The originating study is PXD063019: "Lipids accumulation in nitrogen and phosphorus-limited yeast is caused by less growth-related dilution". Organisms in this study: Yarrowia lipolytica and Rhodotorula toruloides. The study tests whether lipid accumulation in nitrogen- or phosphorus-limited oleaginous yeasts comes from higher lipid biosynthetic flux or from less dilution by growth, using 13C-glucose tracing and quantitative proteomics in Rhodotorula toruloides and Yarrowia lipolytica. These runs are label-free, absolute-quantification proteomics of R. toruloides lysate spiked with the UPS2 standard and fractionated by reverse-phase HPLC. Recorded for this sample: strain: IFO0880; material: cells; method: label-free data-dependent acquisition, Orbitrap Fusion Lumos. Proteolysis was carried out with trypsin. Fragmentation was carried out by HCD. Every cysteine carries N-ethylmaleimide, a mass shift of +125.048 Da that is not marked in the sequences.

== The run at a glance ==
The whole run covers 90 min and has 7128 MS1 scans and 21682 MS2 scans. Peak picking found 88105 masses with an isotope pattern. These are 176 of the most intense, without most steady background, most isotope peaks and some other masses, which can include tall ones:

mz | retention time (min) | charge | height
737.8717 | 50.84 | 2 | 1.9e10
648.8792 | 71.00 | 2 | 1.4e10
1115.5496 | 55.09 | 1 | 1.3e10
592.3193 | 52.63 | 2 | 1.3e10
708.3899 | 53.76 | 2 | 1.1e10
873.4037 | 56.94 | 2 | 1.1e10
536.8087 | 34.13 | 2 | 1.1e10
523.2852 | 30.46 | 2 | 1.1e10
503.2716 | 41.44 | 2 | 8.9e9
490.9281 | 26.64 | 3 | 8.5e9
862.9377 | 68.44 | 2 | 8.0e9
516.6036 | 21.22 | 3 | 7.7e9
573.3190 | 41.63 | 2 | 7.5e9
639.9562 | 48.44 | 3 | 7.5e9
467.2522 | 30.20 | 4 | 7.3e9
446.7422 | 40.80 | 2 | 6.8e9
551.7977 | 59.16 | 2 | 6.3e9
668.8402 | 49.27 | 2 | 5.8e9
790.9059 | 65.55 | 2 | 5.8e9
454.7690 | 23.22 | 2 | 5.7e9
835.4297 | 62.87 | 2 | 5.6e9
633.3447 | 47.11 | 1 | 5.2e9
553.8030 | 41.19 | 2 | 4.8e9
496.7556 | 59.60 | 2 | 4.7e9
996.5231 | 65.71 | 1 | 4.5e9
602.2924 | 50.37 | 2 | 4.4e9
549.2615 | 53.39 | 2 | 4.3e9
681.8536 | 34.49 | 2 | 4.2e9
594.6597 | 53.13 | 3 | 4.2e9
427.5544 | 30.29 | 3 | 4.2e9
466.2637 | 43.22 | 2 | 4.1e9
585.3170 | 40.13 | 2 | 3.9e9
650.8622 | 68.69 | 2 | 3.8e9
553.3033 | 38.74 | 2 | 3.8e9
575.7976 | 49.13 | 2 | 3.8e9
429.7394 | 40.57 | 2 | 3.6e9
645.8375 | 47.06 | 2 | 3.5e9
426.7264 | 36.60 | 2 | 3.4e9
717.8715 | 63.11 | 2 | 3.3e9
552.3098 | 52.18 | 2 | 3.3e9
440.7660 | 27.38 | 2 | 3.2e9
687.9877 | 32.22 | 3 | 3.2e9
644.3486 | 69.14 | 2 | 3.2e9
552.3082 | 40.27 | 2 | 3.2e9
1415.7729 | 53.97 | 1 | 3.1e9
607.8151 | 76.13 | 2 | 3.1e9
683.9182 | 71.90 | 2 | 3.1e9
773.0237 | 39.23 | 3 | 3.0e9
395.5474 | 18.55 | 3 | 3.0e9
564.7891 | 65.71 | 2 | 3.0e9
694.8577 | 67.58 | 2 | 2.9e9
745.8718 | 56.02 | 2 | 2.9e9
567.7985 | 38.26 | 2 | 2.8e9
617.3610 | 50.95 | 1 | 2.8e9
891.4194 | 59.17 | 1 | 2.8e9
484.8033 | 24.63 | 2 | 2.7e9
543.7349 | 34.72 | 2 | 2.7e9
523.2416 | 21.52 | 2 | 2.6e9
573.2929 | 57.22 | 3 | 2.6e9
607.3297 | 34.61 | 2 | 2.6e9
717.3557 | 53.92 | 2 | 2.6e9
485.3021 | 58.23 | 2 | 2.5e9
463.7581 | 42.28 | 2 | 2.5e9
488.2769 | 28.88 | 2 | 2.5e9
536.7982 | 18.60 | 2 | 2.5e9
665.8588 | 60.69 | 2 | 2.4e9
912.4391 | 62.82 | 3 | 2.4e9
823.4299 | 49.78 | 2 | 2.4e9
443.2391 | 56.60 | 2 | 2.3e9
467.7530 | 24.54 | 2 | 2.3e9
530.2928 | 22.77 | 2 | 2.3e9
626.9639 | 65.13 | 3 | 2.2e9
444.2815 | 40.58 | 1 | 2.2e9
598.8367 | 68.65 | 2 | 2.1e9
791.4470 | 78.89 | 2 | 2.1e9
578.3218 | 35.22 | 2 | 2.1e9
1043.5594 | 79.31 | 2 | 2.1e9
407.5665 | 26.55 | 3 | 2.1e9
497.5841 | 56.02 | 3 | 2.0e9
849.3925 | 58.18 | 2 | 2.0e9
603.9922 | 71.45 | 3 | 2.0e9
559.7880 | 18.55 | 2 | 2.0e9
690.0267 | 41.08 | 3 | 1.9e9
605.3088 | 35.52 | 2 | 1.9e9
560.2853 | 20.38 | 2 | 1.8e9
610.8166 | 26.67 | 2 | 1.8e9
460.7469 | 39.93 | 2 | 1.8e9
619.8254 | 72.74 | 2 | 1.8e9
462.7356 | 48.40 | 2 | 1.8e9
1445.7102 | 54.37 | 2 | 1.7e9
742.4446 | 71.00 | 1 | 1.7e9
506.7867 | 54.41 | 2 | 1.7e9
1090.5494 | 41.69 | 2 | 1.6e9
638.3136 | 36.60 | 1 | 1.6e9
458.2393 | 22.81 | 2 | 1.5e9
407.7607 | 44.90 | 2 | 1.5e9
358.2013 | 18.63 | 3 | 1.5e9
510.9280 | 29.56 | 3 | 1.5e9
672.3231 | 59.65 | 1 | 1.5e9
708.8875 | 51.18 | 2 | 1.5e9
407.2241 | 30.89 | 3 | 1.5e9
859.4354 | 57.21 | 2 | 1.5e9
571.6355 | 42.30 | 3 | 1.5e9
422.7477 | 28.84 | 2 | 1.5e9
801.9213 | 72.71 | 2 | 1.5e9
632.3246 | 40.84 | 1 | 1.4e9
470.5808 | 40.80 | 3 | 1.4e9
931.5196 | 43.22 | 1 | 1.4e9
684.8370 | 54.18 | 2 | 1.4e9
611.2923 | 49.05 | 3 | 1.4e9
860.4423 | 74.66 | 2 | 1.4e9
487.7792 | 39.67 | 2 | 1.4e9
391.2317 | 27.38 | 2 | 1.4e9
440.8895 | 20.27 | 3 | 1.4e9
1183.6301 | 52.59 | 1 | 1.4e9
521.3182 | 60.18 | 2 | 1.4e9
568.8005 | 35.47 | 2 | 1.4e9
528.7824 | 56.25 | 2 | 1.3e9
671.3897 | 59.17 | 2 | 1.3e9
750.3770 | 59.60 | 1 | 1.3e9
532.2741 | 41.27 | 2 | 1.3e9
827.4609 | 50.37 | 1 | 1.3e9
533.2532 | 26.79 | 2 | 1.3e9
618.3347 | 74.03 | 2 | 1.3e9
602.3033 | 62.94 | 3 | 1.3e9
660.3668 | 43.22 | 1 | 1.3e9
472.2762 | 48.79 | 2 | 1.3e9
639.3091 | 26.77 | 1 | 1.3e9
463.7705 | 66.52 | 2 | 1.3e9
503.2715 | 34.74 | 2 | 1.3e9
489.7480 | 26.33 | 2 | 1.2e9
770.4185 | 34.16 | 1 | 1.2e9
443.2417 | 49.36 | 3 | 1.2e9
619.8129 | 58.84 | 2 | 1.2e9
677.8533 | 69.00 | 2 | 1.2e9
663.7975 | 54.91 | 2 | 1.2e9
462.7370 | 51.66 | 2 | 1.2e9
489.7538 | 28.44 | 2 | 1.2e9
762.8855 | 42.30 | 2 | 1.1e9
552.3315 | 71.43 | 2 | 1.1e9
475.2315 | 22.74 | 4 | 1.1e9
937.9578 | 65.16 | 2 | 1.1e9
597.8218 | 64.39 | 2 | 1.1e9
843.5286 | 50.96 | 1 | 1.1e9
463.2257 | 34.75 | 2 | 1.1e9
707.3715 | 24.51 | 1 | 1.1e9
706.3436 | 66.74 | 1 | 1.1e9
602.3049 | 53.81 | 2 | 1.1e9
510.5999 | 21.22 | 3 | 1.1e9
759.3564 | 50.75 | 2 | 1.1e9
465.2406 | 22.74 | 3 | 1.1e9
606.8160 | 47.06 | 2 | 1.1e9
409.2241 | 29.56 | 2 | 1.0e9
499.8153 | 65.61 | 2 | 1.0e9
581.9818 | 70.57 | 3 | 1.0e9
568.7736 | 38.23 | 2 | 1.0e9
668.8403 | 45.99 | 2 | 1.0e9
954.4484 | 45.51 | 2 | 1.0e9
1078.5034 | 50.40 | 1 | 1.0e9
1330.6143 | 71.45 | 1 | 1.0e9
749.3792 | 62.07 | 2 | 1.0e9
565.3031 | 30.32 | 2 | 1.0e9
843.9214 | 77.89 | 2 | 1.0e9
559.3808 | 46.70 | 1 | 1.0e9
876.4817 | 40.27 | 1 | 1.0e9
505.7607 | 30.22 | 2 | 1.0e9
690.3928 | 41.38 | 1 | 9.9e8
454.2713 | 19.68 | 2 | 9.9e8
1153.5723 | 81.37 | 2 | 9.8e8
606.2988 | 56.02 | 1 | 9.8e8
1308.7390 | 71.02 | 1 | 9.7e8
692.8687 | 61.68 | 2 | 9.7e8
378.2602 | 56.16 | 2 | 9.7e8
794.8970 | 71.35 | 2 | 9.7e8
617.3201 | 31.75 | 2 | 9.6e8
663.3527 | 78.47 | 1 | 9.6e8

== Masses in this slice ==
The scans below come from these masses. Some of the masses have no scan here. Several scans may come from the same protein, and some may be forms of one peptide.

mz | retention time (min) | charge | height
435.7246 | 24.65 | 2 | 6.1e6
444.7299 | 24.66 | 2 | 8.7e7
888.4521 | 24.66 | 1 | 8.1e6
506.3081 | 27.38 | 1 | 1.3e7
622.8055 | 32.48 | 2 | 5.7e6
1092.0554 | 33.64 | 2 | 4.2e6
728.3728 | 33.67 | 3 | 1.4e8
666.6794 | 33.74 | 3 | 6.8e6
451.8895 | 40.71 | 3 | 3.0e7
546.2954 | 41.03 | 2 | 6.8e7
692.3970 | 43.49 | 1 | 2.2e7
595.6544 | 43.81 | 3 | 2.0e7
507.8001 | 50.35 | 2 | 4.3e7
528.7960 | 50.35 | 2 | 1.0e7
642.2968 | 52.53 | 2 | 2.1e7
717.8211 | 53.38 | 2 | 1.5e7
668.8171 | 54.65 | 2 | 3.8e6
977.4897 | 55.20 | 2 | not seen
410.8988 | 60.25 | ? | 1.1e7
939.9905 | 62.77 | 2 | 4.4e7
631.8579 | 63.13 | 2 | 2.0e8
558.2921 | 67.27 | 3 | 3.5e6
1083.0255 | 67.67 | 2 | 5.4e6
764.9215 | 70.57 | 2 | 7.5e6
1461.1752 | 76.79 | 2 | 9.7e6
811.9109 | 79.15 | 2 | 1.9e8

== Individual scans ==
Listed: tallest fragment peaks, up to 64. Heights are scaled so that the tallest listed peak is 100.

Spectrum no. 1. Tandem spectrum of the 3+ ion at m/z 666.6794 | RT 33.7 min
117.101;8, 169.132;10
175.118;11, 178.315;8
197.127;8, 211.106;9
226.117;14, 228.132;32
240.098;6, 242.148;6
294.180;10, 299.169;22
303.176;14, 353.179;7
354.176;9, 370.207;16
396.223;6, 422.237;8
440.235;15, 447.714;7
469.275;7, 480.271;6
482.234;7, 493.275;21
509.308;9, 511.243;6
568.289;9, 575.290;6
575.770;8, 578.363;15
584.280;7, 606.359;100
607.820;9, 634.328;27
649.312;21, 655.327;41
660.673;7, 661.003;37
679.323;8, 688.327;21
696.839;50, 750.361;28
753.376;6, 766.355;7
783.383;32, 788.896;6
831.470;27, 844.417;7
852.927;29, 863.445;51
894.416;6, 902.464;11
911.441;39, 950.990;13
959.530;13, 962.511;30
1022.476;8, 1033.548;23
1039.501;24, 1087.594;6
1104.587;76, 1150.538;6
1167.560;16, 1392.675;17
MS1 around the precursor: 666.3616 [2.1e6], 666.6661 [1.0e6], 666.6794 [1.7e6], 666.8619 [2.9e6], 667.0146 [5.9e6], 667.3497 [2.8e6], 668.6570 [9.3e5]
Shortlist:
1. PPVGAALPQQQQQSQHQR, 0.99
Source protein: cAMP-dependent protein kinase regulatory subunit (FGENESH: predicted gene_6.472, A0A0K3CD72)
Peaks accounted for: 169.132 -> PV-CO internal | 175.118 -> y1 | 197.127 -> PV internal | 226.117 -> PQ internal | 228.132 -> VGA internal | 294.180 -> b3 | 299.169 -> VGAA internal | 303.176 -> y2 | 354.176 -> PQQ internal | 396.223 -> PVGAA internal | 422.237 -> b5 | 440.235 -> y3 | 447.714 -> y7-NH3 2+ | 482.234 -> PQQQ internal | 493.275 -> b6 | 509.308 -> PVGAAL internal | 511.243 -> y8-H2O 2+ | 568.289 -> y4 | 575.770 -> y9-NH3 2+ | 578.363 -> a7 | 584.280 -> y9 2+ | 606.359 -> b7 | 634.328 -> y17 3+ | 655.327 -> y5 | 660.673 -> prec-H2O 3+ | 661.003 -> prec-NH3 3+ | 688.327 -> y11-NH3 2+ | 696.839 -> y11 2+ | 753.376 -> y12 2+ | 766.355 -> y6-NH3 | 783.383 -> y6 | 788.896 -> y13 2+ | 831.470 -> b9 | 844.417 -> y15-NH3 2+ | 852.927 -> y15 2+ | 894.416 -> y7-NH3 | 902.464 -> y16 2+ | 911.441 -> y7 | 950.990 -> y17 2+ | 959.530 -> b10 | 1022.476 -> y8-NH3 | 1039.501 -> y8 | 1087.594 -> b11 | 1150.538 -> y9-NH3 | 1167.560 -> y9 | 1392.675 -> y11

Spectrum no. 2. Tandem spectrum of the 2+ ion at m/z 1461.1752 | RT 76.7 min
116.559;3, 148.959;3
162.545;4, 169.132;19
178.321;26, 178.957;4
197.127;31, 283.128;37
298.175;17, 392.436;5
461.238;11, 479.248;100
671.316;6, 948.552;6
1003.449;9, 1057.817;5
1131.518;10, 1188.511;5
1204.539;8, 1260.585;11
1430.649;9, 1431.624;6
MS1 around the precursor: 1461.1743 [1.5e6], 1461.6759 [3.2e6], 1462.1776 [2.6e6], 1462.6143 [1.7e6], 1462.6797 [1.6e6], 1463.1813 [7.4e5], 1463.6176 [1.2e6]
Shortlist:
1. APGGPFGSFGQGAGAGNGPSGAGNGAGSSIPVTY, 0.60
Source protein: cAMP-dependent protein kinase regulatory subunit (FGENESH: predicted gene_6.472, A0A0K3CD72), if the peptide is right
Peaks accounted for: 169.132 -> PV-CO internal | 197.127 -> PV internal | 283.128 -> y2 | 298.175 -> SIP internal | 461.238 -> y4-H2O | 479.248 -> y4 | 671.316 -> b8 | 1003.449 -> b11 | 1131.518 -> b13 | 1430.649 -> b17

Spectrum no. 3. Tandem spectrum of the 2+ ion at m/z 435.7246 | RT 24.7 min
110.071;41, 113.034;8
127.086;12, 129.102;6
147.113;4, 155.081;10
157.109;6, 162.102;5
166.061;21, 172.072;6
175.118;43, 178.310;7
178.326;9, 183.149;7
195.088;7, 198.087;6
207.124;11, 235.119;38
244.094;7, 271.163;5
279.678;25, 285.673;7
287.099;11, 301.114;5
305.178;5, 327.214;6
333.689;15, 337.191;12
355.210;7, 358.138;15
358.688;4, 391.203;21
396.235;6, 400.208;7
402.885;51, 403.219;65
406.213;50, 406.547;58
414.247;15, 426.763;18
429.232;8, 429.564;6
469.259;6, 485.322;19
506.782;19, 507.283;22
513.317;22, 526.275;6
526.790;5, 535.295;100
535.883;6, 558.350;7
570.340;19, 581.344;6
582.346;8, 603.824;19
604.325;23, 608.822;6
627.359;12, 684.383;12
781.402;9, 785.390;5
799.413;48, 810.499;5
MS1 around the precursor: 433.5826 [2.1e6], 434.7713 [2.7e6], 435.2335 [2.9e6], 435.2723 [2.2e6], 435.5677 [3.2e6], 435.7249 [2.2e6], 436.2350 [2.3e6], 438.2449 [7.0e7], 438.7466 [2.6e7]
Shortlist: unknown

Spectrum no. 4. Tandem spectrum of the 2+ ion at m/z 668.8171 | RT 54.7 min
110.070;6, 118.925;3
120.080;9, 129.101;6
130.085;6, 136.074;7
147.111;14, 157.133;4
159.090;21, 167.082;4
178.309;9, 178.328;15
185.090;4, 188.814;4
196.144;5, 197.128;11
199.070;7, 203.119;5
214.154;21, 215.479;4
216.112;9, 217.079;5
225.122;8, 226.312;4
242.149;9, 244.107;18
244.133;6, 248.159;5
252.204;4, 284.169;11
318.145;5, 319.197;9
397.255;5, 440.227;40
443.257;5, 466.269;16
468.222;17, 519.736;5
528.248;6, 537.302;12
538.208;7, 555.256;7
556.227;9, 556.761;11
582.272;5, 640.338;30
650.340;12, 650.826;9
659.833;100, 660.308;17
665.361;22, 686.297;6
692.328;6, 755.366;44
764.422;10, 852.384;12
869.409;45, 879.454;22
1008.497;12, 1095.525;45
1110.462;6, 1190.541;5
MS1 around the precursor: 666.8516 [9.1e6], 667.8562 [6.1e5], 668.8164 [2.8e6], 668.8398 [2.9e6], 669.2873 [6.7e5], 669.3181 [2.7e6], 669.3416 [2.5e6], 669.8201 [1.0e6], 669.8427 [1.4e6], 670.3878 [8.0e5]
Shortlist:
1. [Gln->pyro-Glu]-QLGWNDGGELHK, 0.99
Source protein: DNA polymerase epsilon subunit D (AAT19DRAFT_12067, A0A2T0AF65)
Peaks accounted for: 110.070 -> H immonium | 129.101 -> y1-H2O | 130.085 -> y1-NH3 | 147.111 -> y1 | 159.090 -> W immonium | 197.128 -> a2 | 225.122 -> b2 | 284.169 -> y2 | 397.255 -> y3 | 440.227 -> a4 | 468.222 -> b4 | 519.736 -> y9-NH3 2+ | 528.248 -> y9 2+ | 556.761 -> y10 2+ | 582.272 -> b5 | 640.338 -> y6 | 660.308 -> prec-NH3 2+ | 755.366 -> y7 | 852.384 -> y8-NH3 | 869.409 -> y8
Probable second peptide in the scan: QLSEDVQAFATK (2+, m/z 668.84): 242.149 -> b2 | 248.159 -> y2 | 319.197 -> y3 | 537.302 -> y5 | 665.361 -> y6 | 879.454 -> y8 | 1008.497 -> y9 | 1095.525 -> y10

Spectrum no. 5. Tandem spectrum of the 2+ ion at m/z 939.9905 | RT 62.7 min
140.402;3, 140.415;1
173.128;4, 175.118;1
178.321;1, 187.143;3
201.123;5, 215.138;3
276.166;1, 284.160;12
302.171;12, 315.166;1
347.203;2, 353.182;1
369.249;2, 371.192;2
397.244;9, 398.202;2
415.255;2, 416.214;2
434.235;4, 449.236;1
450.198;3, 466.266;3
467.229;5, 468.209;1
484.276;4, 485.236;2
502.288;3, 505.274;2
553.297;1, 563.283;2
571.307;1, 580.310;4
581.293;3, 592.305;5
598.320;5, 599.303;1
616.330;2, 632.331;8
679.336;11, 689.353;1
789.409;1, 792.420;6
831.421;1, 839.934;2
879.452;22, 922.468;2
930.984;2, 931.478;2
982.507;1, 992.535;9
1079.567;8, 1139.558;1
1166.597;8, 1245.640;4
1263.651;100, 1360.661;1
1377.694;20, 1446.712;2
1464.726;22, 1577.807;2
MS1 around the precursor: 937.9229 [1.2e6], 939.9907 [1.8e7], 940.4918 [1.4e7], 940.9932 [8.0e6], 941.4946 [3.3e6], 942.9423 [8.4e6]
Shortlist:
1. SLTLSNPSSLSLSSASATR, 0.99
Source protein: Queuosine 5'-phosphate N-glycosylase/hydrolase (FGENESH: predicted gene_18.119, A0A0K3CS85)
Peaks accounted for: 173.128 -> a2 | 175.118 -> y1 | 187.143 -> LT-CO internal | 201.123 -> b2 | 215.138 -> LT internal | 276.166 -> y2 | 284.160 -> b3-H2O | 302.171 -> b3 | 315.166 -> LSN internal | 347.203 -> y3 | 397.244 -> b4-H2O | 415.255 -> b4 | 416.214 -> TLSN internal | 434.235 -> y4 | 484.276 -> b5-H2O | 502.288 -> b5 | 505.274 -> y5 | 592.305 -> y6 | 598.320 -> b6-H2O | 599.303 -> b6-NH3 | 616.330 -> b6 | 632.331 -> y13 2+ | 679.336 -> y7 | 689.353 -> y14 2+ | 789.409 -> y16 2+ | 792.420 -> y8 | 831.421 -> y17-NH3 2+ | 839.934 -> y17 2+ | 879.452 -> y9 | 930.984 -> prec-H2O 2+ | 931.478 -> prec-NH3 2+ | 992.535 -> y10 | 1079.567 -> y11 | 1166.597 -> y12 | 1245.640 -> y13-H2O | 1263.651 -> y13 | 1360.661 -> y14-NH3 | 1377.694 -> y14 | 1446.712 -> y15-H2O | 1464.726 -> y15 | 1577.807 -> y16

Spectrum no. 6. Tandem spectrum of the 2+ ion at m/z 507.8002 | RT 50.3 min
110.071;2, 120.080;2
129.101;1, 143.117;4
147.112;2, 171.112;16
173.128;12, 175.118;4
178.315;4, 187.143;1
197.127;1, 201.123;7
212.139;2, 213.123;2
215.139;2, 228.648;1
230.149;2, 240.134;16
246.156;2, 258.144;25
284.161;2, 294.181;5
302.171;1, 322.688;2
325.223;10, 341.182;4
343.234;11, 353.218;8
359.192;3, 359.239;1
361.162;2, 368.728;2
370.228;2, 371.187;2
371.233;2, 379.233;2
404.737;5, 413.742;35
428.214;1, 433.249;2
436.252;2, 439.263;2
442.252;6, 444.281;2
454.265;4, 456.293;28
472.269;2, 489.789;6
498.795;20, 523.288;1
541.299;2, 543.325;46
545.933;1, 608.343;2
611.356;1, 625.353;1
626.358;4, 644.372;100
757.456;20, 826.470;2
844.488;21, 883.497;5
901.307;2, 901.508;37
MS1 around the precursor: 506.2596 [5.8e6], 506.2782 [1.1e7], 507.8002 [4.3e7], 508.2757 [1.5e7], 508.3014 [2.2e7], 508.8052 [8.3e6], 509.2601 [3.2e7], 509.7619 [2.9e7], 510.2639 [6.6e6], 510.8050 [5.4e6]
Shortlist:
1. LGSLTSPLAR, 0.99
Source protein: Receptor-activated Ca2+-permeable cation channel (AAT19DRAFT_11631, A0A2S9ZW45)
Peaks accounted for: 143.117 -> a2 | 171.112 -> b2 | 173.128 -> SL-CO internal | 175.118 -> y1 | 187.143 -> LT-CO internal | 197.127 -> LT-H2O internal | 201.123 -> SL internal | 215.139 -> LT internal | 230.149 -> a3 | 240.134 -> b3-H2O | 246.156 -> y2 | 258.144 -> b3 | 284.161 -> SLT-H2O internal | 302.171 -> SLT internal | 322.688 -> y6 2+ | 343.234 -> a4 | 353.218 -> b4-H2O | 359.192 -> GSLT internal | 359.239 -> y3 | 370.228 -> y7-H2O 2+ | 371.233 -> b4 | 379.233 -> y7 2+ | 413.742 -> y8-H2O 2+ | 439.263 -> y4-NH3 | 442.252 -> y9-H2O 2+ | 454.265 -> b5-H2O | 456.293 -> y4 | 498.795 -> prec-H2O 2+ | 541.299 -> b6-H2O | 543.325 -> y5 | 626.358 -> y6-H2O | 644.372 -> y6 | 757.456 -> y7 | 826.470 -> y8-H2O | 844.488 -> y8 | 883.497 -> y9-H2O | 901.508 -> y9

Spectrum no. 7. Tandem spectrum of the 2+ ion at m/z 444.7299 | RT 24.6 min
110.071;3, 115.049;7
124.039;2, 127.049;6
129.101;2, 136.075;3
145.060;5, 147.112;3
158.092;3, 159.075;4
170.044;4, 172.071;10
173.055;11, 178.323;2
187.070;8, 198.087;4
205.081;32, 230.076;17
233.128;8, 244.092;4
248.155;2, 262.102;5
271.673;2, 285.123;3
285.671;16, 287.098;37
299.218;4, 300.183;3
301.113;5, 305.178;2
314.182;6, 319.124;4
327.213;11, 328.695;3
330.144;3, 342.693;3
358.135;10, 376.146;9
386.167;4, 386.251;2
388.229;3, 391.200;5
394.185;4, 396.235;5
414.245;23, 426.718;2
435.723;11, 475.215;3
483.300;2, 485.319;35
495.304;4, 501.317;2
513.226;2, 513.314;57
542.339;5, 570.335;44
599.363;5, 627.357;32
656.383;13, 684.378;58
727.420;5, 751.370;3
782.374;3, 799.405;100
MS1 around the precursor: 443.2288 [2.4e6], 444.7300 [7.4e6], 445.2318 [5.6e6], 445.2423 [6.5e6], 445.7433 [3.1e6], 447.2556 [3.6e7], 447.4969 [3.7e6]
Shortlist:
1. RGISVGGGDA, 0.99
Source protein: cAMP-dependent protein kinase regulatory subunit (FGENESH: predicted gene_6.472, A0A0K3CD72)
Peaks accounted for: 115.049 -> GG internal | 145.060 -> GD-CO internal | 172.071 -> GGG internal | 173.055 -> GD internal | 187.070 -> y2-H2O | 205.081 -> y2 | 230.076 -> GGD internal | 244.092 -> y3-H2O | 248.155 -> b5-H2O 2+ | 262.102 -> y3 | 285.671 -> b6 2+ | 287.098 -> GGGD internal | 299.218 -> a3 | 301.113 -> y4-H2O | 305.178 -> b7-H2O 2+ | 314.182 -> b7 2+ | 319.124 -> y4 | 327.213 -> b3 | 342.693 -> b8 2+ | 358.135 -> y5-H2O | 376.146 -> y5 | 386.251 -> a4 | 391.200 -> b9-H2O 2+ | 396.235 -> b4-H2O | 414.245 -> b4 | 435.723 -> prec-H2O 2+ | 475.215 -> y6 | 485.319 -> a5 | 495.304 -> b5-H2O | 513.314 -> b5 | 542.339 -> a6 | 570.335 -> b6 | 599.363 -> a7 | 627.357 -> b7 | 656.383 -> a8 | 684.378 -> b8 | 782.374 -> b9-NH3 | 799.405 -> b9

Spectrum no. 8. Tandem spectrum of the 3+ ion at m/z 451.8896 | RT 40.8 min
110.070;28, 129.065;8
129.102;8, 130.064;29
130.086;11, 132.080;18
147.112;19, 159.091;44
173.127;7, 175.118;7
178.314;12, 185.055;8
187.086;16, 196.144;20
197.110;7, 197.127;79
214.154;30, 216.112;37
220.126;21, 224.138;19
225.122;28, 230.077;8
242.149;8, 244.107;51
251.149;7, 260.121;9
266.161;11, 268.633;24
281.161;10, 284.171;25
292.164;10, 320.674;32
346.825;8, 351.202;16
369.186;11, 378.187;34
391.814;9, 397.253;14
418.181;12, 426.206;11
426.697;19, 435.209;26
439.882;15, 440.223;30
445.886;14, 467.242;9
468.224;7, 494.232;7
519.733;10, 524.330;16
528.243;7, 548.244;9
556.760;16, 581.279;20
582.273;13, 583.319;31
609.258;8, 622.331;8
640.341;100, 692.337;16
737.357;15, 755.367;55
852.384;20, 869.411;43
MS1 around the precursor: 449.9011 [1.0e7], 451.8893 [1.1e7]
Relative to scan 4, this peptide measures about 17.03 Da heavier. Shared peaks include that scan's y1, y2, y3, y6, y7, y8, y9 2+ and y10 2+. Shifted by that mass: that scan's b2 to 242.149.
Shortlist:
1. QLGWNDGGELHK, 0.99
Source protein: DNA polymerase epsilon subunit D (AAT19DRAFT_12067, A0A2T0AF65)
Peaks accounted for: 110.070 -> H immonium | 129.102 -> y1-H2O | 130.086 -> y1-NH3 | 147.112 -> y1 | 159.091 -> W immonium | 214.154 -> a2 | 216.112 -> GW-CO internal | 224.138 -> b2-H2O | 225.122 -> b2-NH3 | 230.077 -> ND internal | 242.149 -> b2 | 244.107 -> GW internal | 251.149 -> LH internal | 266.161 -> y2-H2O | 281.161 -> b3-H2O | 284.171 -> y2 | 292.164 -> y5 2+ | 320.674 -> y6 2+ | 369.186 -> y7-H2O 2+ | 378.187 -> y7 2+ | 397.253 -> y3 | 426.206 -> y8-H2O 2+ | 426.697 -> y8-NH3 2+ | 435.209 -> y8 2+ | 445.886 -> prec-H2O 3+ | 467.242 -> b4-H2O | 468.224 -> b4-NH3 | 519.733 -> y9-NH3 2+ | 528.243 -> y9 2+ | 548.244 -> y10-NH3 2+ | 556.760 -> y10 2+ | 581.279 -> b5-H2O | 583.319 -> y5 | 622.331 -> y6-H2O | 640.341 -> y6 | 737.357 -> y7-H2O | 755.367 -> y7 | 852.384 -> y8-NH3 | 869.411 -> y8

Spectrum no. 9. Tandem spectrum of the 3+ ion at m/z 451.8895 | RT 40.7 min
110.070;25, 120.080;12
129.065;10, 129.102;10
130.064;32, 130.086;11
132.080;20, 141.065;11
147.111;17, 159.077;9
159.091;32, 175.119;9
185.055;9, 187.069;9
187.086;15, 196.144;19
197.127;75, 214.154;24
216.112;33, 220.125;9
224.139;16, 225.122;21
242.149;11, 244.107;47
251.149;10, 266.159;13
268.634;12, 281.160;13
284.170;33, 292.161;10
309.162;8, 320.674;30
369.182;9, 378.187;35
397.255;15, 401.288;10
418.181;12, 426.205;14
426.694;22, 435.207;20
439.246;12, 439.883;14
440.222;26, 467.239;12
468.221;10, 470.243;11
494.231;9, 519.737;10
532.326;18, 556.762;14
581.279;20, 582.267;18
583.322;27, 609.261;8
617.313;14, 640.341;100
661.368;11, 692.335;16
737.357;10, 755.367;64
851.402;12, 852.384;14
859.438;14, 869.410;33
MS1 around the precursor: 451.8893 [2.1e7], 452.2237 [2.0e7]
Same precursor as scan 8 and at about the same time. Shared peaks include that scan's y5 2+, y6, y6 2+, y7, y7 2+, y8, y8 2+ and y10 2+.
Shortlist:
1. QLGWNDGGELHK, 0.99
Source protein: DNA polymerase epsilon subunit D (AAT19DRAFT_12067, A0A2T0AF65)
Peaks accounted for: 110.070 -> H immonium | 129.102 -> y1-H2O | 130.086 -> y1-NH3 | 147.111 -> y1 | 159.077 -> GE-CO internal | 159.091 -> W immonium | 187.069 -> GE internal | 214.154 -> a2 | 216.112 -> GW-CO internal | 224.139 -> b2-H2O | 225.122 -> b2-NH3 | 242.149 -> b2 | 244.107 -> GW internal | 251.149 -> LH internal | 266.159 -> y2-H2O | 281.160 -> b3-H2O | 284.170 -> y2 | 292.161 -> y5 2+ | 320.674 -> y6 2+ | 369.182 -> y7-H2O 2+ | 378.187 -> y7 2+ | 397.255 -> y3 | 426.205 -> y8-H2O 2+ | 426.694 -> y8-NH3 2+ | 435.207 -> y8 2+ | 467.239 -> b4-H2O | 468.221 -> b4-NH3 | 519.737 -> y9-NH3 2+ | 556.762 -> y10 2+ | 581.279 -> b5-H2O | 582.267 -> b5-NH3 | 583.322 -> y5 | 640.341 -> y6 | 737.357 -> y7-H2O | 755.367 -> y7 | 851.402 -> y8-H2O | 852.384 -> y8-NH3 | 869.410 -> y8

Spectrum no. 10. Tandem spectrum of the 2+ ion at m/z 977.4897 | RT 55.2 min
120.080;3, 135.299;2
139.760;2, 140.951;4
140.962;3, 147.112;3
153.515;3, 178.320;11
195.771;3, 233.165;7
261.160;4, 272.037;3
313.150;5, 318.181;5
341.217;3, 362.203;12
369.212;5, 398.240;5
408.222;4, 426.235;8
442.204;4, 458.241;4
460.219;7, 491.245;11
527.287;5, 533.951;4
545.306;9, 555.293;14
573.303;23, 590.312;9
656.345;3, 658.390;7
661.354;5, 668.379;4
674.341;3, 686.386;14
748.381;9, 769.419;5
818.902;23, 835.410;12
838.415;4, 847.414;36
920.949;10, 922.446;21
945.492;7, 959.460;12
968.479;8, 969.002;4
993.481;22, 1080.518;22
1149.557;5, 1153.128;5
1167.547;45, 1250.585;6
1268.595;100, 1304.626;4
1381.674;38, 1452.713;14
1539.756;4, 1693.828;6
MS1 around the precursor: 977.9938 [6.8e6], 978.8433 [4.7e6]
Shortlist:
1. IFGPSAITSSASSSAVESQK, 0.99
Source protein: Receptor-activated Ca2+-permeable cation channel (AAT19DRAFT_11631, A0A2S9ZW45)
Peaks accounted for: 120.080 -> F immonium | 147.112 -> y1 | 233.165 -> a2 | 261.160 -> b2 | 313.150 -> GPSA internal | 318.181 -> b3 | 362.203 -> y3 | 369.212 -> PSAI internal | 491.245 -> y4 | 545.306 -> a6 | 555.293 -> b6-H2O | 573.303 -> b6 | 590.312 -> y5 | 658.390 -> a7 | 661.354 -> y6 | 668.379 -> b7-H2O | 686.386 -> b7 | 748.381 -> y7 | 769.419 -> b8-H2O | 818.902 -> y17 2+ | 835.410 -> y8 | 838.415 -> y18-H2O 2+ | 847.414 -> y18 2+ | 920.949 -> y19 2+ | 922.446 -> y9 | 968.479 -> prec-H2O 2+ | 993.481 -> y10 | 1080.518 -> y11 | 1167.547 -> y12 | 1250.585 -> y13-H2O | 1268.595 -> y13 | 1381.674 -> y14 | 1452.713 -> y15 | 1539.756 -> y16 | 1693.828 -> y18

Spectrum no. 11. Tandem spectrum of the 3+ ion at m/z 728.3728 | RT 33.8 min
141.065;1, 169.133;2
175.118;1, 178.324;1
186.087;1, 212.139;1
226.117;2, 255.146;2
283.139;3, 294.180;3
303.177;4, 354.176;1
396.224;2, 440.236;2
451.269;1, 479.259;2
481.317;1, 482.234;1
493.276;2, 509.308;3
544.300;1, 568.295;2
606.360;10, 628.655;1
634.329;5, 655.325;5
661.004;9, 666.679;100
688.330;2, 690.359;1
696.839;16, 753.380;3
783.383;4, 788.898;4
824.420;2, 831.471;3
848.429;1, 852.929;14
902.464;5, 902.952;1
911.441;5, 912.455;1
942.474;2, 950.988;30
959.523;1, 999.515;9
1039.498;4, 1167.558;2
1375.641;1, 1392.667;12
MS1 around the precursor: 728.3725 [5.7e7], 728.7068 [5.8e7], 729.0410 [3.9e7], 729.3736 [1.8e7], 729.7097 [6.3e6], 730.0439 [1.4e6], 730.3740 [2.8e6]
Against scan 1, the neutral mass is about 185.08 Da heavier. The peaks in common include scan 1's y9, y11, y11 2+, y12 2+, y13 2+, y15 2+, y16 2+ and y17 2+. Moved by the same mass: scan 1's b3 to 479.259 (b6 here).
Shortlist:
1. GGAPPVGAALPQQQQQSQHQR, 0.99
Source protein: cAMP-dependent protein kinase regulatory subunit (FGENESH: predicted gene_6.472, A0A0K3CD72)
Peaks accounted for: 175.118 -> y1 | 186.087 -> b3 | 226.117 -> PQ internal | 255.146 -> a4 | 283.139 -> b4 | 294.180 -> PPV internal | 303.177 -> y2 | 354.176 -> PQQ internal | 396.224 -> PVGAA internal | 440.236 -> y3 | 479.259 -> b6 | 482.234 -> PQQQ internal | 493.276 -> PPVGAA internal | 509.308 -> PVGAAL internal | 568.295 -> y4 | 655.325 -> y5 | 666.679 -> y18 3+ | 688.330 -> y11-NH3 2+ | 690.359 -> y19 3+ | 696.839 -> y11 2+ | 753.380 -> y12 2+ | 783.383 -> y6 | 788.898 -> y13 2+ | 824.420 -> y14 2+ | 852.929 -> y15 2+ | 902.464 -> y16 2+ | 911.441 -> y7 | 942.474 -> y17-NH3 2+ | 950.988 -> y17 2+ | 999.515 -> y18 2+ | 1039.498 -> y8 | 1167.558 -> y9 | 1375.641 -> y11-NH3 | 1392.667 -> y11

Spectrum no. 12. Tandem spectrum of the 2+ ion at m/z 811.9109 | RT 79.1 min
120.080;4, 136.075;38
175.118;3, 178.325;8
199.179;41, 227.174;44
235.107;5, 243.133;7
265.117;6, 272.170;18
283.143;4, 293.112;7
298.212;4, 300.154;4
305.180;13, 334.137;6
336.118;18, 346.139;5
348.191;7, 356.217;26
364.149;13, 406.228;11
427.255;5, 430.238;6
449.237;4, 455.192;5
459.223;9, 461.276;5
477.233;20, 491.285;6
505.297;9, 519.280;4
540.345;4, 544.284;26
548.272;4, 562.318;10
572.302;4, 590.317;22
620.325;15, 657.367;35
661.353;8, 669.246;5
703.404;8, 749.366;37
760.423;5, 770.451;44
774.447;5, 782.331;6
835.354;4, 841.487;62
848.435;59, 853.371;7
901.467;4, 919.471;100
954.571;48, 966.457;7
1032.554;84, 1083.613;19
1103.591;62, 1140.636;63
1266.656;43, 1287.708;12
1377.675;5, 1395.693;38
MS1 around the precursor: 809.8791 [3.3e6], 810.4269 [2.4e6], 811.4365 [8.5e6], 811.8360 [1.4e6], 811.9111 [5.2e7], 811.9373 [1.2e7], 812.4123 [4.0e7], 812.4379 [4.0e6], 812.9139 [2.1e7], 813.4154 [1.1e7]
Shortlist:
1. GDYFGELALINSAPR, 0.99
Source protein: cAMP-dependent protein kinase regulatory subunit (FGENESH: predicted gene_6.472, A0A0K3CD72)
Peaks accounted for: 120.080 -> F immonium | 136.075 -> Y immonium | 175.118 -> y1 | 272.170 -> y2 | 298.212 -> LAL internal | 300.154 -> GEL internal | 334.137 -> FGE internal | 336.118 -> b3 | 427.255 -> ELAL internal | 430.238 -> y4 | 544.284 -> y5 | 657.367 -> y6 | 669.246 -> b6 | 770.451 -> y7 | 782.331 -> b7 | 835.354 -> b8-H2O | 841.487 -> y8 | 853.371 -> b8 | 954.571 -> y9 | 966.457 -> b9 | 1083.613 -> y10 | 1140.636 -> y11 | 1287.708 -> y12

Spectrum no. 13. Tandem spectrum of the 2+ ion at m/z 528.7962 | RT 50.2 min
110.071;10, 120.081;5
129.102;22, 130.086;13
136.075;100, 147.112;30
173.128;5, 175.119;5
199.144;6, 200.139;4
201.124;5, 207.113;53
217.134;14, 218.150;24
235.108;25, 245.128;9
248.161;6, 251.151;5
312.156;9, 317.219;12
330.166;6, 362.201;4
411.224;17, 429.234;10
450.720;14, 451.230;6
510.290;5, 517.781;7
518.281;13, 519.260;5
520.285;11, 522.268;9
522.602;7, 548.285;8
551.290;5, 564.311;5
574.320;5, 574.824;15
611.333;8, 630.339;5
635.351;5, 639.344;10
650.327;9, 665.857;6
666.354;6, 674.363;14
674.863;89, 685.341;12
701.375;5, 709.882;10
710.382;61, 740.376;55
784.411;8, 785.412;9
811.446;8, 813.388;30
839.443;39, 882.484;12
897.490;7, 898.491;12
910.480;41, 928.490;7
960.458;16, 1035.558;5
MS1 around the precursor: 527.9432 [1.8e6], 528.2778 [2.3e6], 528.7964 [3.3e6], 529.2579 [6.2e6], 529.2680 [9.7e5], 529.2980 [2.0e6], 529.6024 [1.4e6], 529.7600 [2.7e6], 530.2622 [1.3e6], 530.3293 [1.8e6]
Shortlist:
1. RCLIEVAK, 0.70
Source protein: RHTO0S04e08196g1_1 (RHTO0S_04e08196g, A0A061AQ72), if the peptide is right
Peaks accounted for: 129.102 -> y1-H2O | 130.086 -> y1-NH3 | 147.112 -> y1 | 200.139 -> y2-H2O | 201.124 -> y2-NH3 | 218.150 -> y2 | 317.219 -> y3 | 411.224 -> b6-H2O 2+ | 429.234 -> y4-NH3 | 520.285 -> prec-NH3 2+ | 611.333 -> b4 | 740.376 -> b5 | 811.446 -> a6 | 839.443 -> b6 | 882.484 -> a7 | 910.480 -> b7

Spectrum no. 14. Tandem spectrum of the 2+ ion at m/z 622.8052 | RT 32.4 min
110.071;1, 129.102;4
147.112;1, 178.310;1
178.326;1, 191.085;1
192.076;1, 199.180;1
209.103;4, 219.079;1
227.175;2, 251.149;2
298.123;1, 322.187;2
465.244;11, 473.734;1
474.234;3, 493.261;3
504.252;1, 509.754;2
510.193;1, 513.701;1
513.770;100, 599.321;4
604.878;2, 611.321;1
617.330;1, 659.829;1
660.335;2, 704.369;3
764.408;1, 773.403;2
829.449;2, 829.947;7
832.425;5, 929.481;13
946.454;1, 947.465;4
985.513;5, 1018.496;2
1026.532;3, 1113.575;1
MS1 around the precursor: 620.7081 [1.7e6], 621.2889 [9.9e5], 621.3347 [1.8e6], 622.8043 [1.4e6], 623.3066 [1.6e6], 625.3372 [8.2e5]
Shortlist:
1. MSPPGASLSNQR, 0.99
Source protein: FGENESH: predicted gene_8.28 protein (FGENESH: predicted gene_8.28, A0A0K3CI63)
Peaks accounted for: 191.085 -> a2 | 219.079 -> b2 | 298.123 -> b3-H2O | 465.244 -> y9 2+ | 504.252 -> y4 | 513.770 -> y10 2+ | 599.321 -> y5-H2O | 704.369 -> y6 | 832.425 -> y8 | 929.481 -> y9 | 1026.532 -> y10

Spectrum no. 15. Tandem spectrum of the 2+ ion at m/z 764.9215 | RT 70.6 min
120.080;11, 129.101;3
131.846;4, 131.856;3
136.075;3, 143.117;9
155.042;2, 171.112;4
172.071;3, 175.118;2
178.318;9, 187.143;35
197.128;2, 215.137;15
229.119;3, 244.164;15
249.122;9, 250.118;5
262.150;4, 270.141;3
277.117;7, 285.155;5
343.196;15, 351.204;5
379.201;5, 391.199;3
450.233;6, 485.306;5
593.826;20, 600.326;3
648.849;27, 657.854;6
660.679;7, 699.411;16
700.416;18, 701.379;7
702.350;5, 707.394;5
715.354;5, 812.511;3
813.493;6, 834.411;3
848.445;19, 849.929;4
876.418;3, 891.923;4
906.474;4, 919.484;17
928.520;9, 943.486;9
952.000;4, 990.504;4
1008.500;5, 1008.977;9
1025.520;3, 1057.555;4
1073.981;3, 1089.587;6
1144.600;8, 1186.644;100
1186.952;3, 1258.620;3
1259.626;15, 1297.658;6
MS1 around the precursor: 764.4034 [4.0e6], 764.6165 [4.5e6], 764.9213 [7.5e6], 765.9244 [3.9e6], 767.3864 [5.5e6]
Shortlist:
1. TIQPGLAFTDLQPK, 0.99
Source protein: WD repeat protein, G protein beta subunit-like protein (Rt10032_c19g6124, A0A511KP05)
Peaks accounted for: 120.080 -> F immonium | 129.101 -> y1-H2O | 143.117 -> GL-CO internal | 171.112 -> GL internal | 187.143 -> a2 | 197.128 -> b2-H2O | 215.137 -> b2 | 229.119 -> DL internal | 244.164 -> y2 | 249.122 -> FT internal | 343.196 -> b3 | 485.306 -> y4 | 593.826 -> y11 2+ | 600.326 -> y5 | 648.849 -> y12-H2O 2+ | 657.854 -> y12 2+ | 701.379 -> y6 | 848.445 -> y7 | 919.484 -> y8 | 1089.587 -> y10 | 1186.644 -> y11 | 1297.658 -> y12-NH3

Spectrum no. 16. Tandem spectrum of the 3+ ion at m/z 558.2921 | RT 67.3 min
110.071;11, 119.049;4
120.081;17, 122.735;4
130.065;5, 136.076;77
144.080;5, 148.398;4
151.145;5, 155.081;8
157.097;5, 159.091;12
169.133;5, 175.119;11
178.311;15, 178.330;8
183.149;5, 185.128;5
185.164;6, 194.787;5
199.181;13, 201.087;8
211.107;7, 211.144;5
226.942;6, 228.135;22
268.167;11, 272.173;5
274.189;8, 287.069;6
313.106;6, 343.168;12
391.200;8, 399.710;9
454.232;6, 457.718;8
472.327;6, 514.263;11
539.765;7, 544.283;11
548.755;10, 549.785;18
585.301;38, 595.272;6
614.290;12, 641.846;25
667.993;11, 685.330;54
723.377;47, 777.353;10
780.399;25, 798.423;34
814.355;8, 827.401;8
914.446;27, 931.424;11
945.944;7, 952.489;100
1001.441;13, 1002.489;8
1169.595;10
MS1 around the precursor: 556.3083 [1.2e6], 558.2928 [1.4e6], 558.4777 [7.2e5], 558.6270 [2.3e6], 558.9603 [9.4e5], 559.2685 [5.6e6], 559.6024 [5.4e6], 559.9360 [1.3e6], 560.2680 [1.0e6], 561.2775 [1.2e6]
Shortlist:
1. INYLAALSHDVATER, 0.99
Source protein: DNA polymerase epsilon subunit D (AAT19DRAFT_12067, A0A2T0AF65)
Peaks accounted for: 110.071 -> H immonium | 136.076 -> Y immonium | 175.119 -> y1 | 185.128 -> LA internal | 211.107 -> b2-NH3 | 228.135 -> b2 | 391.200 -> b3 | 457.718 -> y8 2+ | 514.263 -> y9 2+ | 549.785 -> b10 2+ | 585.301 -> y11 2+ | 641.846 -> y12 2+ | 723.377 -> y13 2+ | 780.399 -> y14 2+ | 827.401 -> y7 | 914.446 -> y8 | 1169.595 -> y11

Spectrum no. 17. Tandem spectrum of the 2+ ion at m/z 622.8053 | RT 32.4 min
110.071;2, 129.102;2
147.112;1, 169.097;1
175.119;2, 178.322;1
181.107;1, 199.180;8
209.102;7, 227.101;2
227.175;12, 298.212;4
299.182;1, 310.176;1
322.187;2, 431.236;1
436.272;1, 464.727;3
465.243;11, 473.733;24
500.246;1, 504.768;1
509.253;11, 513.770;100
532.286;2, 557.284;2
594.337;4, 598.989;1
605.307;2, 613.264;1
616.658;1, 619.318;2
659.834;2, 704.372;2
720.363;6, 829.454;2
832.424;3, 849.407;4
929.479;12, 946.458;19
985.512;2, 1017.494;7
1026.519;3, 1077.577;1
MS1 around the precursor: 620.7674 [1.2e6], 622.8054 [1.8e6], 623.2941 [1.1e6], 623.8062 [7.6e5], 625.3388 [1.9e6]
Same precursor as scan 14 and at about the same time. The peaks in common include that scan's y6, y8, y9, y9 2+ and y10 2+.
Shortlist:
1. MSPPGASLSNQR, 0.99
Source protein: FGENESH: predicted gene_8.28 protein (FGENESH: predicted gene_8.28, A0A0K3CI63)
Peaks accounted for: 175.119 -> y1 | 465.243 -> y9 2+ | 504.768 -> y10-H2O 2+ | 513.770 -> y10 2+ | 557.284 -> y11 2+ | 704.372 -> y6 | 832.424 -> y8 | 929.479 -> y9

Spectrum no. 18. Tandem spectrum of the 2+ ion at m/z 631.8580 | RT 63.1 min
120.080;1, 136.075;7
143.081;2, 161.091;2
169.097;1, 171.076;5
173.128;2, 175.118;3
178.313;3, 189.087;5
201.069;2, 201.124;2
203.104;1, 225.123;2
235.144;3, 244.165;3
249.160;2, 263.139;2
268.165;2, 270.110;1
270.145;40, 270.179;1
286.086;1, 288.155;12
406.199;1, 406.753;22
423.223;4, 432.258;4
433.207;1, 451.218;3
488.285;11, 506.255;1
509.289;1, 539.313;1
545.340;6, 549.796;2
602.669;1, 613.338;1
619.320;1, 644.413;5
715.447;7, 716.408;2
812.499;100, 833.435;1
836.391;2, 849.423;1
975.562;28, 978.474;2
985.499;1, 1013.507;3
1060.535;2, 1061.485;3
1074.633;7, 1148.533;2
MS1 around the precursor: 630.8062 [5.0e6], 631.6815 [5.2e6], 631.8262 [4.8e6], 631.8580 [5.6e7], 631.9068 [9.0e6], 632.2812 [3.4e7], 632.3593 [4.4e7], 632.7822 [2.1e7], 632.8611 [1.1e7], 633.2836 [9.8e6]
Shortlist:
1. STVYPAVLSAVR, 0.99
Source protein: Transcription factor hoxa13 (AAT19DRAFT_8668, A0A2T0AHZ7)
Peaks accounted for: 136.075 -> Y immonium | 161.091 -> a2 | 169.097 -> PA internal | 171.076 -> b2-H2O | 173.128 -> TV-CO internal | 175.118 -> y1 | 189.087 -> b2 | 201.124 -> TV internal | 235.144 -> VY-CO internal | 263.139 -> VY internal | 268.165 -> PAV internal | 270.145 -> b3-H2O | 288.155 -> b3 | 406.753 -> y8 2+ | 423.223 -> a4 | 432.258 -> y4 | 433.207 -> b4-H2O | 451.218 -> b4 | 488.285 -> y9 2+ | 545.340 -> y5 | 644.413 -> y6 | 715.447 -> y7 | 812.499 -> y8 | 975.562 -> y9 | 1074.633 -> y10

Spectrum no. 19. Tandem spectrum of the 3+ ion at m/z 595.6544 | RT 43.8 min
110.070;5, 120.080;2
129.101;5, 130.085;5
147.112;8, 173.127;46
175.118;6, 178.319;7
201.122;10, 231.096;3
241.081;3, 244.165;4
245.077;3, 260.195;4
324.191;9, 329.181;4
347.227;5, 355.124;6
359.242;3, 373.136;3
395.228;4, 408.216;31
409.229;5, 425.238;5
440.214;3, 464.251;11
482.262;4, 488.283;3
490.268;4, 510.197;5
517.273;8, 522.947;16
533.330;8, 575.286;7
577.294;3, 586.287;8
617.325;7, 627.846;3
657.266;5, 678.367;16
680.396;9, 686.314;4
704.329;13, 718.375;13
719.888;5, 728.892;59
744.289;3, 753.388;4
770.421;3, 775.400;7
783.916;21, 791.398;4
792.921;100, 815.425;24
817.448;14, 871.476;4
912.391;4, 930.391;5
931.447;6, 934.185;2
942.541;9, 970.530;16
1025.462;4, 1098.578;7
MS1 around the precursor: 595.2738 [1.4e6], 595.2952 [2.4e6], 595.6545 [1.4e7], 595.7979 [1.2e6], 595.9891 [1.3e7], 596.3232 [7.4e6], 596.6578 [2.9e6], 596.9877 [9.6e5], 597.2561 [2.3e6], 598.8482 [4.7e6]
Shortlist:
1. SLQTTRPSVPTEELAR, 0.99
Source protein: Peroxisomal ATPase PEX1 (FGENESH: predicted gene_9.168, A0A0K3CP52)
Peaks accounted for: 173.127 -> a2 | 175.118 -> y1 | 201.122 -> b2 | 231.096 -> TE internal | 329.181 -> b3 | 359.242 -> y3 | 408.216 -> y7 2+ | 482.262 -> PSVPT internal | 488.283 -> y4 | 617.325 -> y5 | 627.846 -> y11 2+ | 678.367 -> y12 2+ | 718.375 -> y6 | 719.888 -> y13-H2O 2+ | 728.892 -> y13 2+ | 783.916 -> y14-H2O 2+ | 792.921 -> y14 2+ | 815.425 -> y7 | 942.541 -> a9 | 970.530 -> b9 | 1098.578 -> y10

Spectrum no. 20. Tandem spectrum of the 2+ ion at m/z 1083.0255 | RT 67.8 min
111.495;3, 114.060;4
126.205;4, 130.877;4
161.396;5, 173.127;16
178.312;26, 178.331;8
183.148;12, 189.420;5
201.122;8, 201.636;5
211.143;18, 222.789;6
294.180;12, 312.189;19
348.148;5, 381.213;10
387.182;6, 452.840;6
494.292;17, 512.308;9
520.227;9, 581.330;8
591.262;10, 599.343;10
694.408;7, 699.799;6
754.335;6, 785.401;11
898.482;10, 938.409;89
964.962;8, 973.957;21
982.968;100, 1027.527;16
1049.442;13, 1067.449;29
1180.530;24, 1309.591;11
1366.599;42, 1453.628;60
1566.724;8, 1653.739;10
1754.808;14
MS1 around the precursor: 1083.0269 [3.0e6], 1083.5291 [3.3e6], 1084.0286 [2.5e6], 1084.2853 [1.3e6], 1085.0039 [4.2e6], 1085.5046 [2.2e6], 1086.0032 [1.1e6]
Shortlist:
1. TVPLTSLSGEIEPSYADEEK, 0.99
Source protein: Receptor-activated Ca2+-permeable cation channel (AAT19DRAFT_11631, A0A2S9ZW45)
Peaks accounted for: 173.127 -> a2 | 183.148 -> PL-CO internal | 201.122 -> b2 | 211.143 -> PL internal | 294.180 -> PLT-H2O internal | 312.189 -> PLT internal | 387.182 -> y3-H2O | 494.292 -> b5-H2O | 512.308 -> b5 | 520.227 -> y4 | 581.330 -> b6-H2O | 591.262 -> y5 | 599.343 -> b6 | 694.408 -> b7-H2O | 754.335 -> y6 | 938.409 -> y8 | 973.957 -> y18-H2O 2+ | 982.968 -> y18 2+ | 1049.442 -> y9-H2O | 1067.449 -> y9 | 1180.530 -> y10 | 1309.591 -> y11 | 1366.599 -> y12 | 1453.628 -> y13 | 1566.724 -> y14 | 1653.739 -> y15 | 1754.808 -> y16

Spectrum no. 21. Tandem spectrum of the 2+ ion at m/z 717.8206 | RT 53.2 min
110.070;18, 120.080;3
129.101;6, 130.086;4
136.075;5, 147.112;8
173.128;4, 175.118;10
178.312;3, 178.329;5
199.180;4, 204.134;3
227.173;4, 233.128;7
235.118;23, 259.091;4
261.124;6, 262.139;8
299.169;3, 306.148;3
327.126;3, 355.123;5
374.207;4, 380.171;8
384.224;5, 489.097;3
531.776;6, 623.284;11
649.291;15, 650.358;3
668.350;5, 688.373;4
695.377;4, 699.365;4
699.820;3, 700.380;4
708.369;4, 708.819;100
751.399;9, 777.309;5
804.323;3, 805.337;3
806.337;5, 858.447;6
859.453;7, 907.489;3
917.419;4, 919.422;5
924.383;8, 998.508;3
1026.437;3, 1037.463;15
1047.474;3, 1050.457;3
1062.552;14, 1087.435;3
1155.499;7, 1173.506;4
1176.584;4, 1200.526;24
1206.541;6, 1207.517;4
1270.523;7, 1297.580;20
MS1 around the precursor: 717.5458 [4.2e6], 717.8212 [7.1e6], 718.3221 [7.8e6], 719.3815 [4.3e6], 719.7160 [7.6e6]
Shortlist:
1. HPYLFSCAEDK, 0.99
Source protein: Pre-mRNA-splicing factor PRP46 (RHTO0S_04e08966g, A0A061AQC3)
Peaks accounted for: 110.070 -> H immonium | 120.080 -> F immonium | 129.101 -> y1-H2O | 130.086 -> y1-NH3 | 136.075 -> Y immonium | 147.112 -> y1 | 233.128 -> PY-CO internal | 235.118 -> b2 | 261.124 -> PY internal | 262.139 -> y2 | 374.207 -> PYL internal | 380.171 -> b3-H2O | 649.291 -> y10 2+ | 708.819 -> prec-H2O 2+ | 777.309 -> y6 | 924.383 -> y7 | 1037.463 -> y8 | 1155.499 -> b9-H2O | 1173.506 -> b9 | 1200.526 -> y9 | 1270.523 -> b10-H2O | 1297.580 -> y10

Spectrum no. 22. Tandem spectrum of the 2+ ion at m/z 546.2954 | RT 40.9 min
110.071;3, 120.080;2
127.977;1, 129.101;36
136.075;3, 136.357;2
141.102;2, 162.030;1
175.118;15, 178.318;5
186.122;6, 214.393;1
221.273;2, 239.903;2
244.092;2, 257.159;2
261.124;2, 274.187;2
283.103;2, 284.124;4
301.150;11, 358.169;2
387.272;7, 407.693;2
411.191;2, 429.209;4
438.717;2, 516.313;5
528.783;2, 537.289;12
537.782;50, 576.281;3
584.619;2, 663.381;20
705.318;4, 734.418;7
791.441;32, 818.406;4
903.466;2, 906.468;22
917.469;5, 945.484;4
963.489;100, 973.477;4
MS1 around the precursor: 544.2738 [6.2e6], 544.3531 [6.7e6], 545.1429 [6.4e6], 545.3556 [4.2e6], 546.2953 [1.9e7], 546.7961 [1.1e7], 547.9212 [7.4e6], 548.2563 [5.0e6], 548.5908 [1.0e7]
Shortlist:
1. KGDGAFELVR, 0.99
Source protein: Peroxisomal ATPase PEX1 (FGENESH: predicted gene_9.168, A0A0K3CP52)
Peaks accounted for: 120.080 -> F immonium | 175.118 -> y1 | 186.122 -> b2 | 244.092 -> DGA internal | 257.159 -> y2-NH3 | 274.187 -> y2 | 284.124 -> b3-NH3 | 301.150 -> b3 | 358.169 -> b4 | 387.272 -> y3 | 429.209 -> b5 | 516.313 -> y4 | 537.289 -> prec-H2O 2+ | 537.782 -> prec-NH3 2+ | 576.281 -> b6 | 663.381 -> y5 | 705.318 -> b7 | 734.418 -> y6 | 791.441 -> y7 | 818.406 -> b8 | 906.468 -> y8 | 917.469 -> b9 | 945.484 -> y9-H2O | 963.489 -> y9

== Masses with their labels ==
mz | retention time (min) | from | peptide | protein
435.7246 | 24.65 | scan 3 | unknown | -
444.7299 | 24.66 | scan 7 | RGISVGGGDA | cAMP-dependent protein kinase regulatory subunit (A0A0K3CD72)
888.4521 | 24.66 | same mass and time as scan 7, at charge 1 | RGISVGGGDA | cAMP-dependent protein kinase regulatory subunit (A0A0K3CD72)
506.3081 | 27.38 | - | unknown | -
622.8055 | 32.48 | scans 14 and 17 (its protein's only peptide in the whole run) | MSPPGASLSNQR | FGENESH: predicted gene_8.28 protein (A0A0K3CI63) (rests on one peptide)
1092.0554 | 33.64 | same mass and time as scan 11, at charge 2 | GGAPPVGAALPQQQQQSQHQR | cAMP-dependent protein kinase regulatory subunit (A0A0K3CD72)
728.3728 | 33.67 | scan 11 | GGAPPVGAALPQQQQQSQHQR | cAMP-dependent protein kinase regulatory subunit (A0A0K3CD72)
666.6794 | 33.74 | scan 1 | PPVGAALPQQQQQSQHQR | cAMP-dependent protein kinase regulatory subunit (A0A0K3CD72)
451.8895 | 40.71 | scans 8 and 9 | QLGWNDGGELHK | DNA polymerase epsilon subunit D (A0A2T0AF65)
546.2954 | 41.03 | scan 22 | KGDGAFELVR | Peroxisomal ATPase PEX1 (A0A0K3CP52)
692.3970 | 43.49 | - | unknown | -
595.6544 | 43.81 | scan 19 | SLQTTRPSVPTEELAR | Peroxisomal ATPase PEX1 (A0A0K3CP52)
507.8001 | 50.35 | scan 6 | LGSLTSPLAR | Receptor-activated Ca2+-permeable cation channel (A0A2S9ZW45)
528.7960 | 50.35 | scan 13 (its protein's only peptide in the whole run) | RCLIEVAK (uncertain) | RHTO0S04e08196g1_1 (A0A061AQ72), if the peptide is right (rests on one peptide)
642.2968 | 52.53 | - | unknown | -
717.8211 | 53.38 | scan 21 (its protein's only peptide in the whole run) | HPYLFSCAEDK | Pre-mRNA-splicing factor PRP46 (A0A061AQC3) (rests on one peptide)
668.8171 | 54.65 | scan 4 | [Gln->pyro-Glu]-QLGWNDGGELHK | DNA polymerase epsilon subunit D (A0A2T0AF65)
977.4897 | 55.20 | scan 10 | IFGPSAITSSASSSAVESQK | Receptor-activated Ca2+-permeable cation channel (A0A2S9ZW45)
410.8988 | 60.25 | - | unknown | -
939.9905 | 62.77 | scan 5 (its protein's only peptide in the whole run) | SLTLSNPSSLSLSSASATR | Queuosine 5'-phosphate N-glycosylase/hydrolase (A0A0K3CS85) (rests on one peptide)
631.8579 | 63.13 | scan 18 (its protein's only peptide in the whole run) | STVYPAVLSAVR | Transcription factor hoxa13 (A0A2T0AHZ7) (rests on one peptide)
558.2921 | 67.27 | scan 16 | INYLAALSHDVATER | DNA polymerase epsilon subunit D (A0A2T0AF65)
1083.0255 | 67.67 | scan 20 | TVPLTSLSGEIEPSYADEEK | Receptor-activated Ca2+-permeable cation channel (A0A2S9ZW45)
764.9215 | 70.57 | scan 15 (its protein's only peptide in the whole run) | TIQPGLAFTDLQPK | WD repeat protein, G protein beta subunit-like protein (A0A511KP05) (rests on one peptide)
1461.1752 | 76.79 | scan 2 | APGGPFGSFGQGAGAGNGPSGAGNGAGSSIPVTY (uncertain) | cAMP-dependent protein kinase regulatory subunit (A0A0K3CD72), if the peptide is right
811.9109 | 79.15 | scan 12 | GDYFGELALINSAPR | cAMP-dependent protein kinase regulatory subunit (A0A0K3CD72)

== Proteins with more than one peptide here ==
- Scans 1, 7, 11 and 12: 4 peptides of cAMP-dependent protein kinase regulatory subunit (FGENESH: predicted gene_6.472, A0A0K3CD72). These scans cover residues 123-143, 456-470 and 542-551 of its 551 residues. Scan 2 may belong here too.
- Scans 4, 8, 9 and 16: 2 peptides of DNA polymerase epsilon subunit D (AAT19DRAFT_12067, A0A2T0AF65). These scans cover residues 93-107 and 123-134 of its 276 residues.
- Scans 6, 10 and 20: 3 peptides of Receptor-activated Ca2+-permeable cation channel (AAT19DRAFT_11631, A0A2S9ZW45). These scans cover residues 666-695 and 742-761 of its 761 residues.
- Scans 19 and 22: 2 peptides of Peroxisomal ATPase PEX1 (FGENESH: predicted gene_9.168, A0A0K3CP52). These scans cover residues 358-367 and 1008-1023 of its 1056 residues.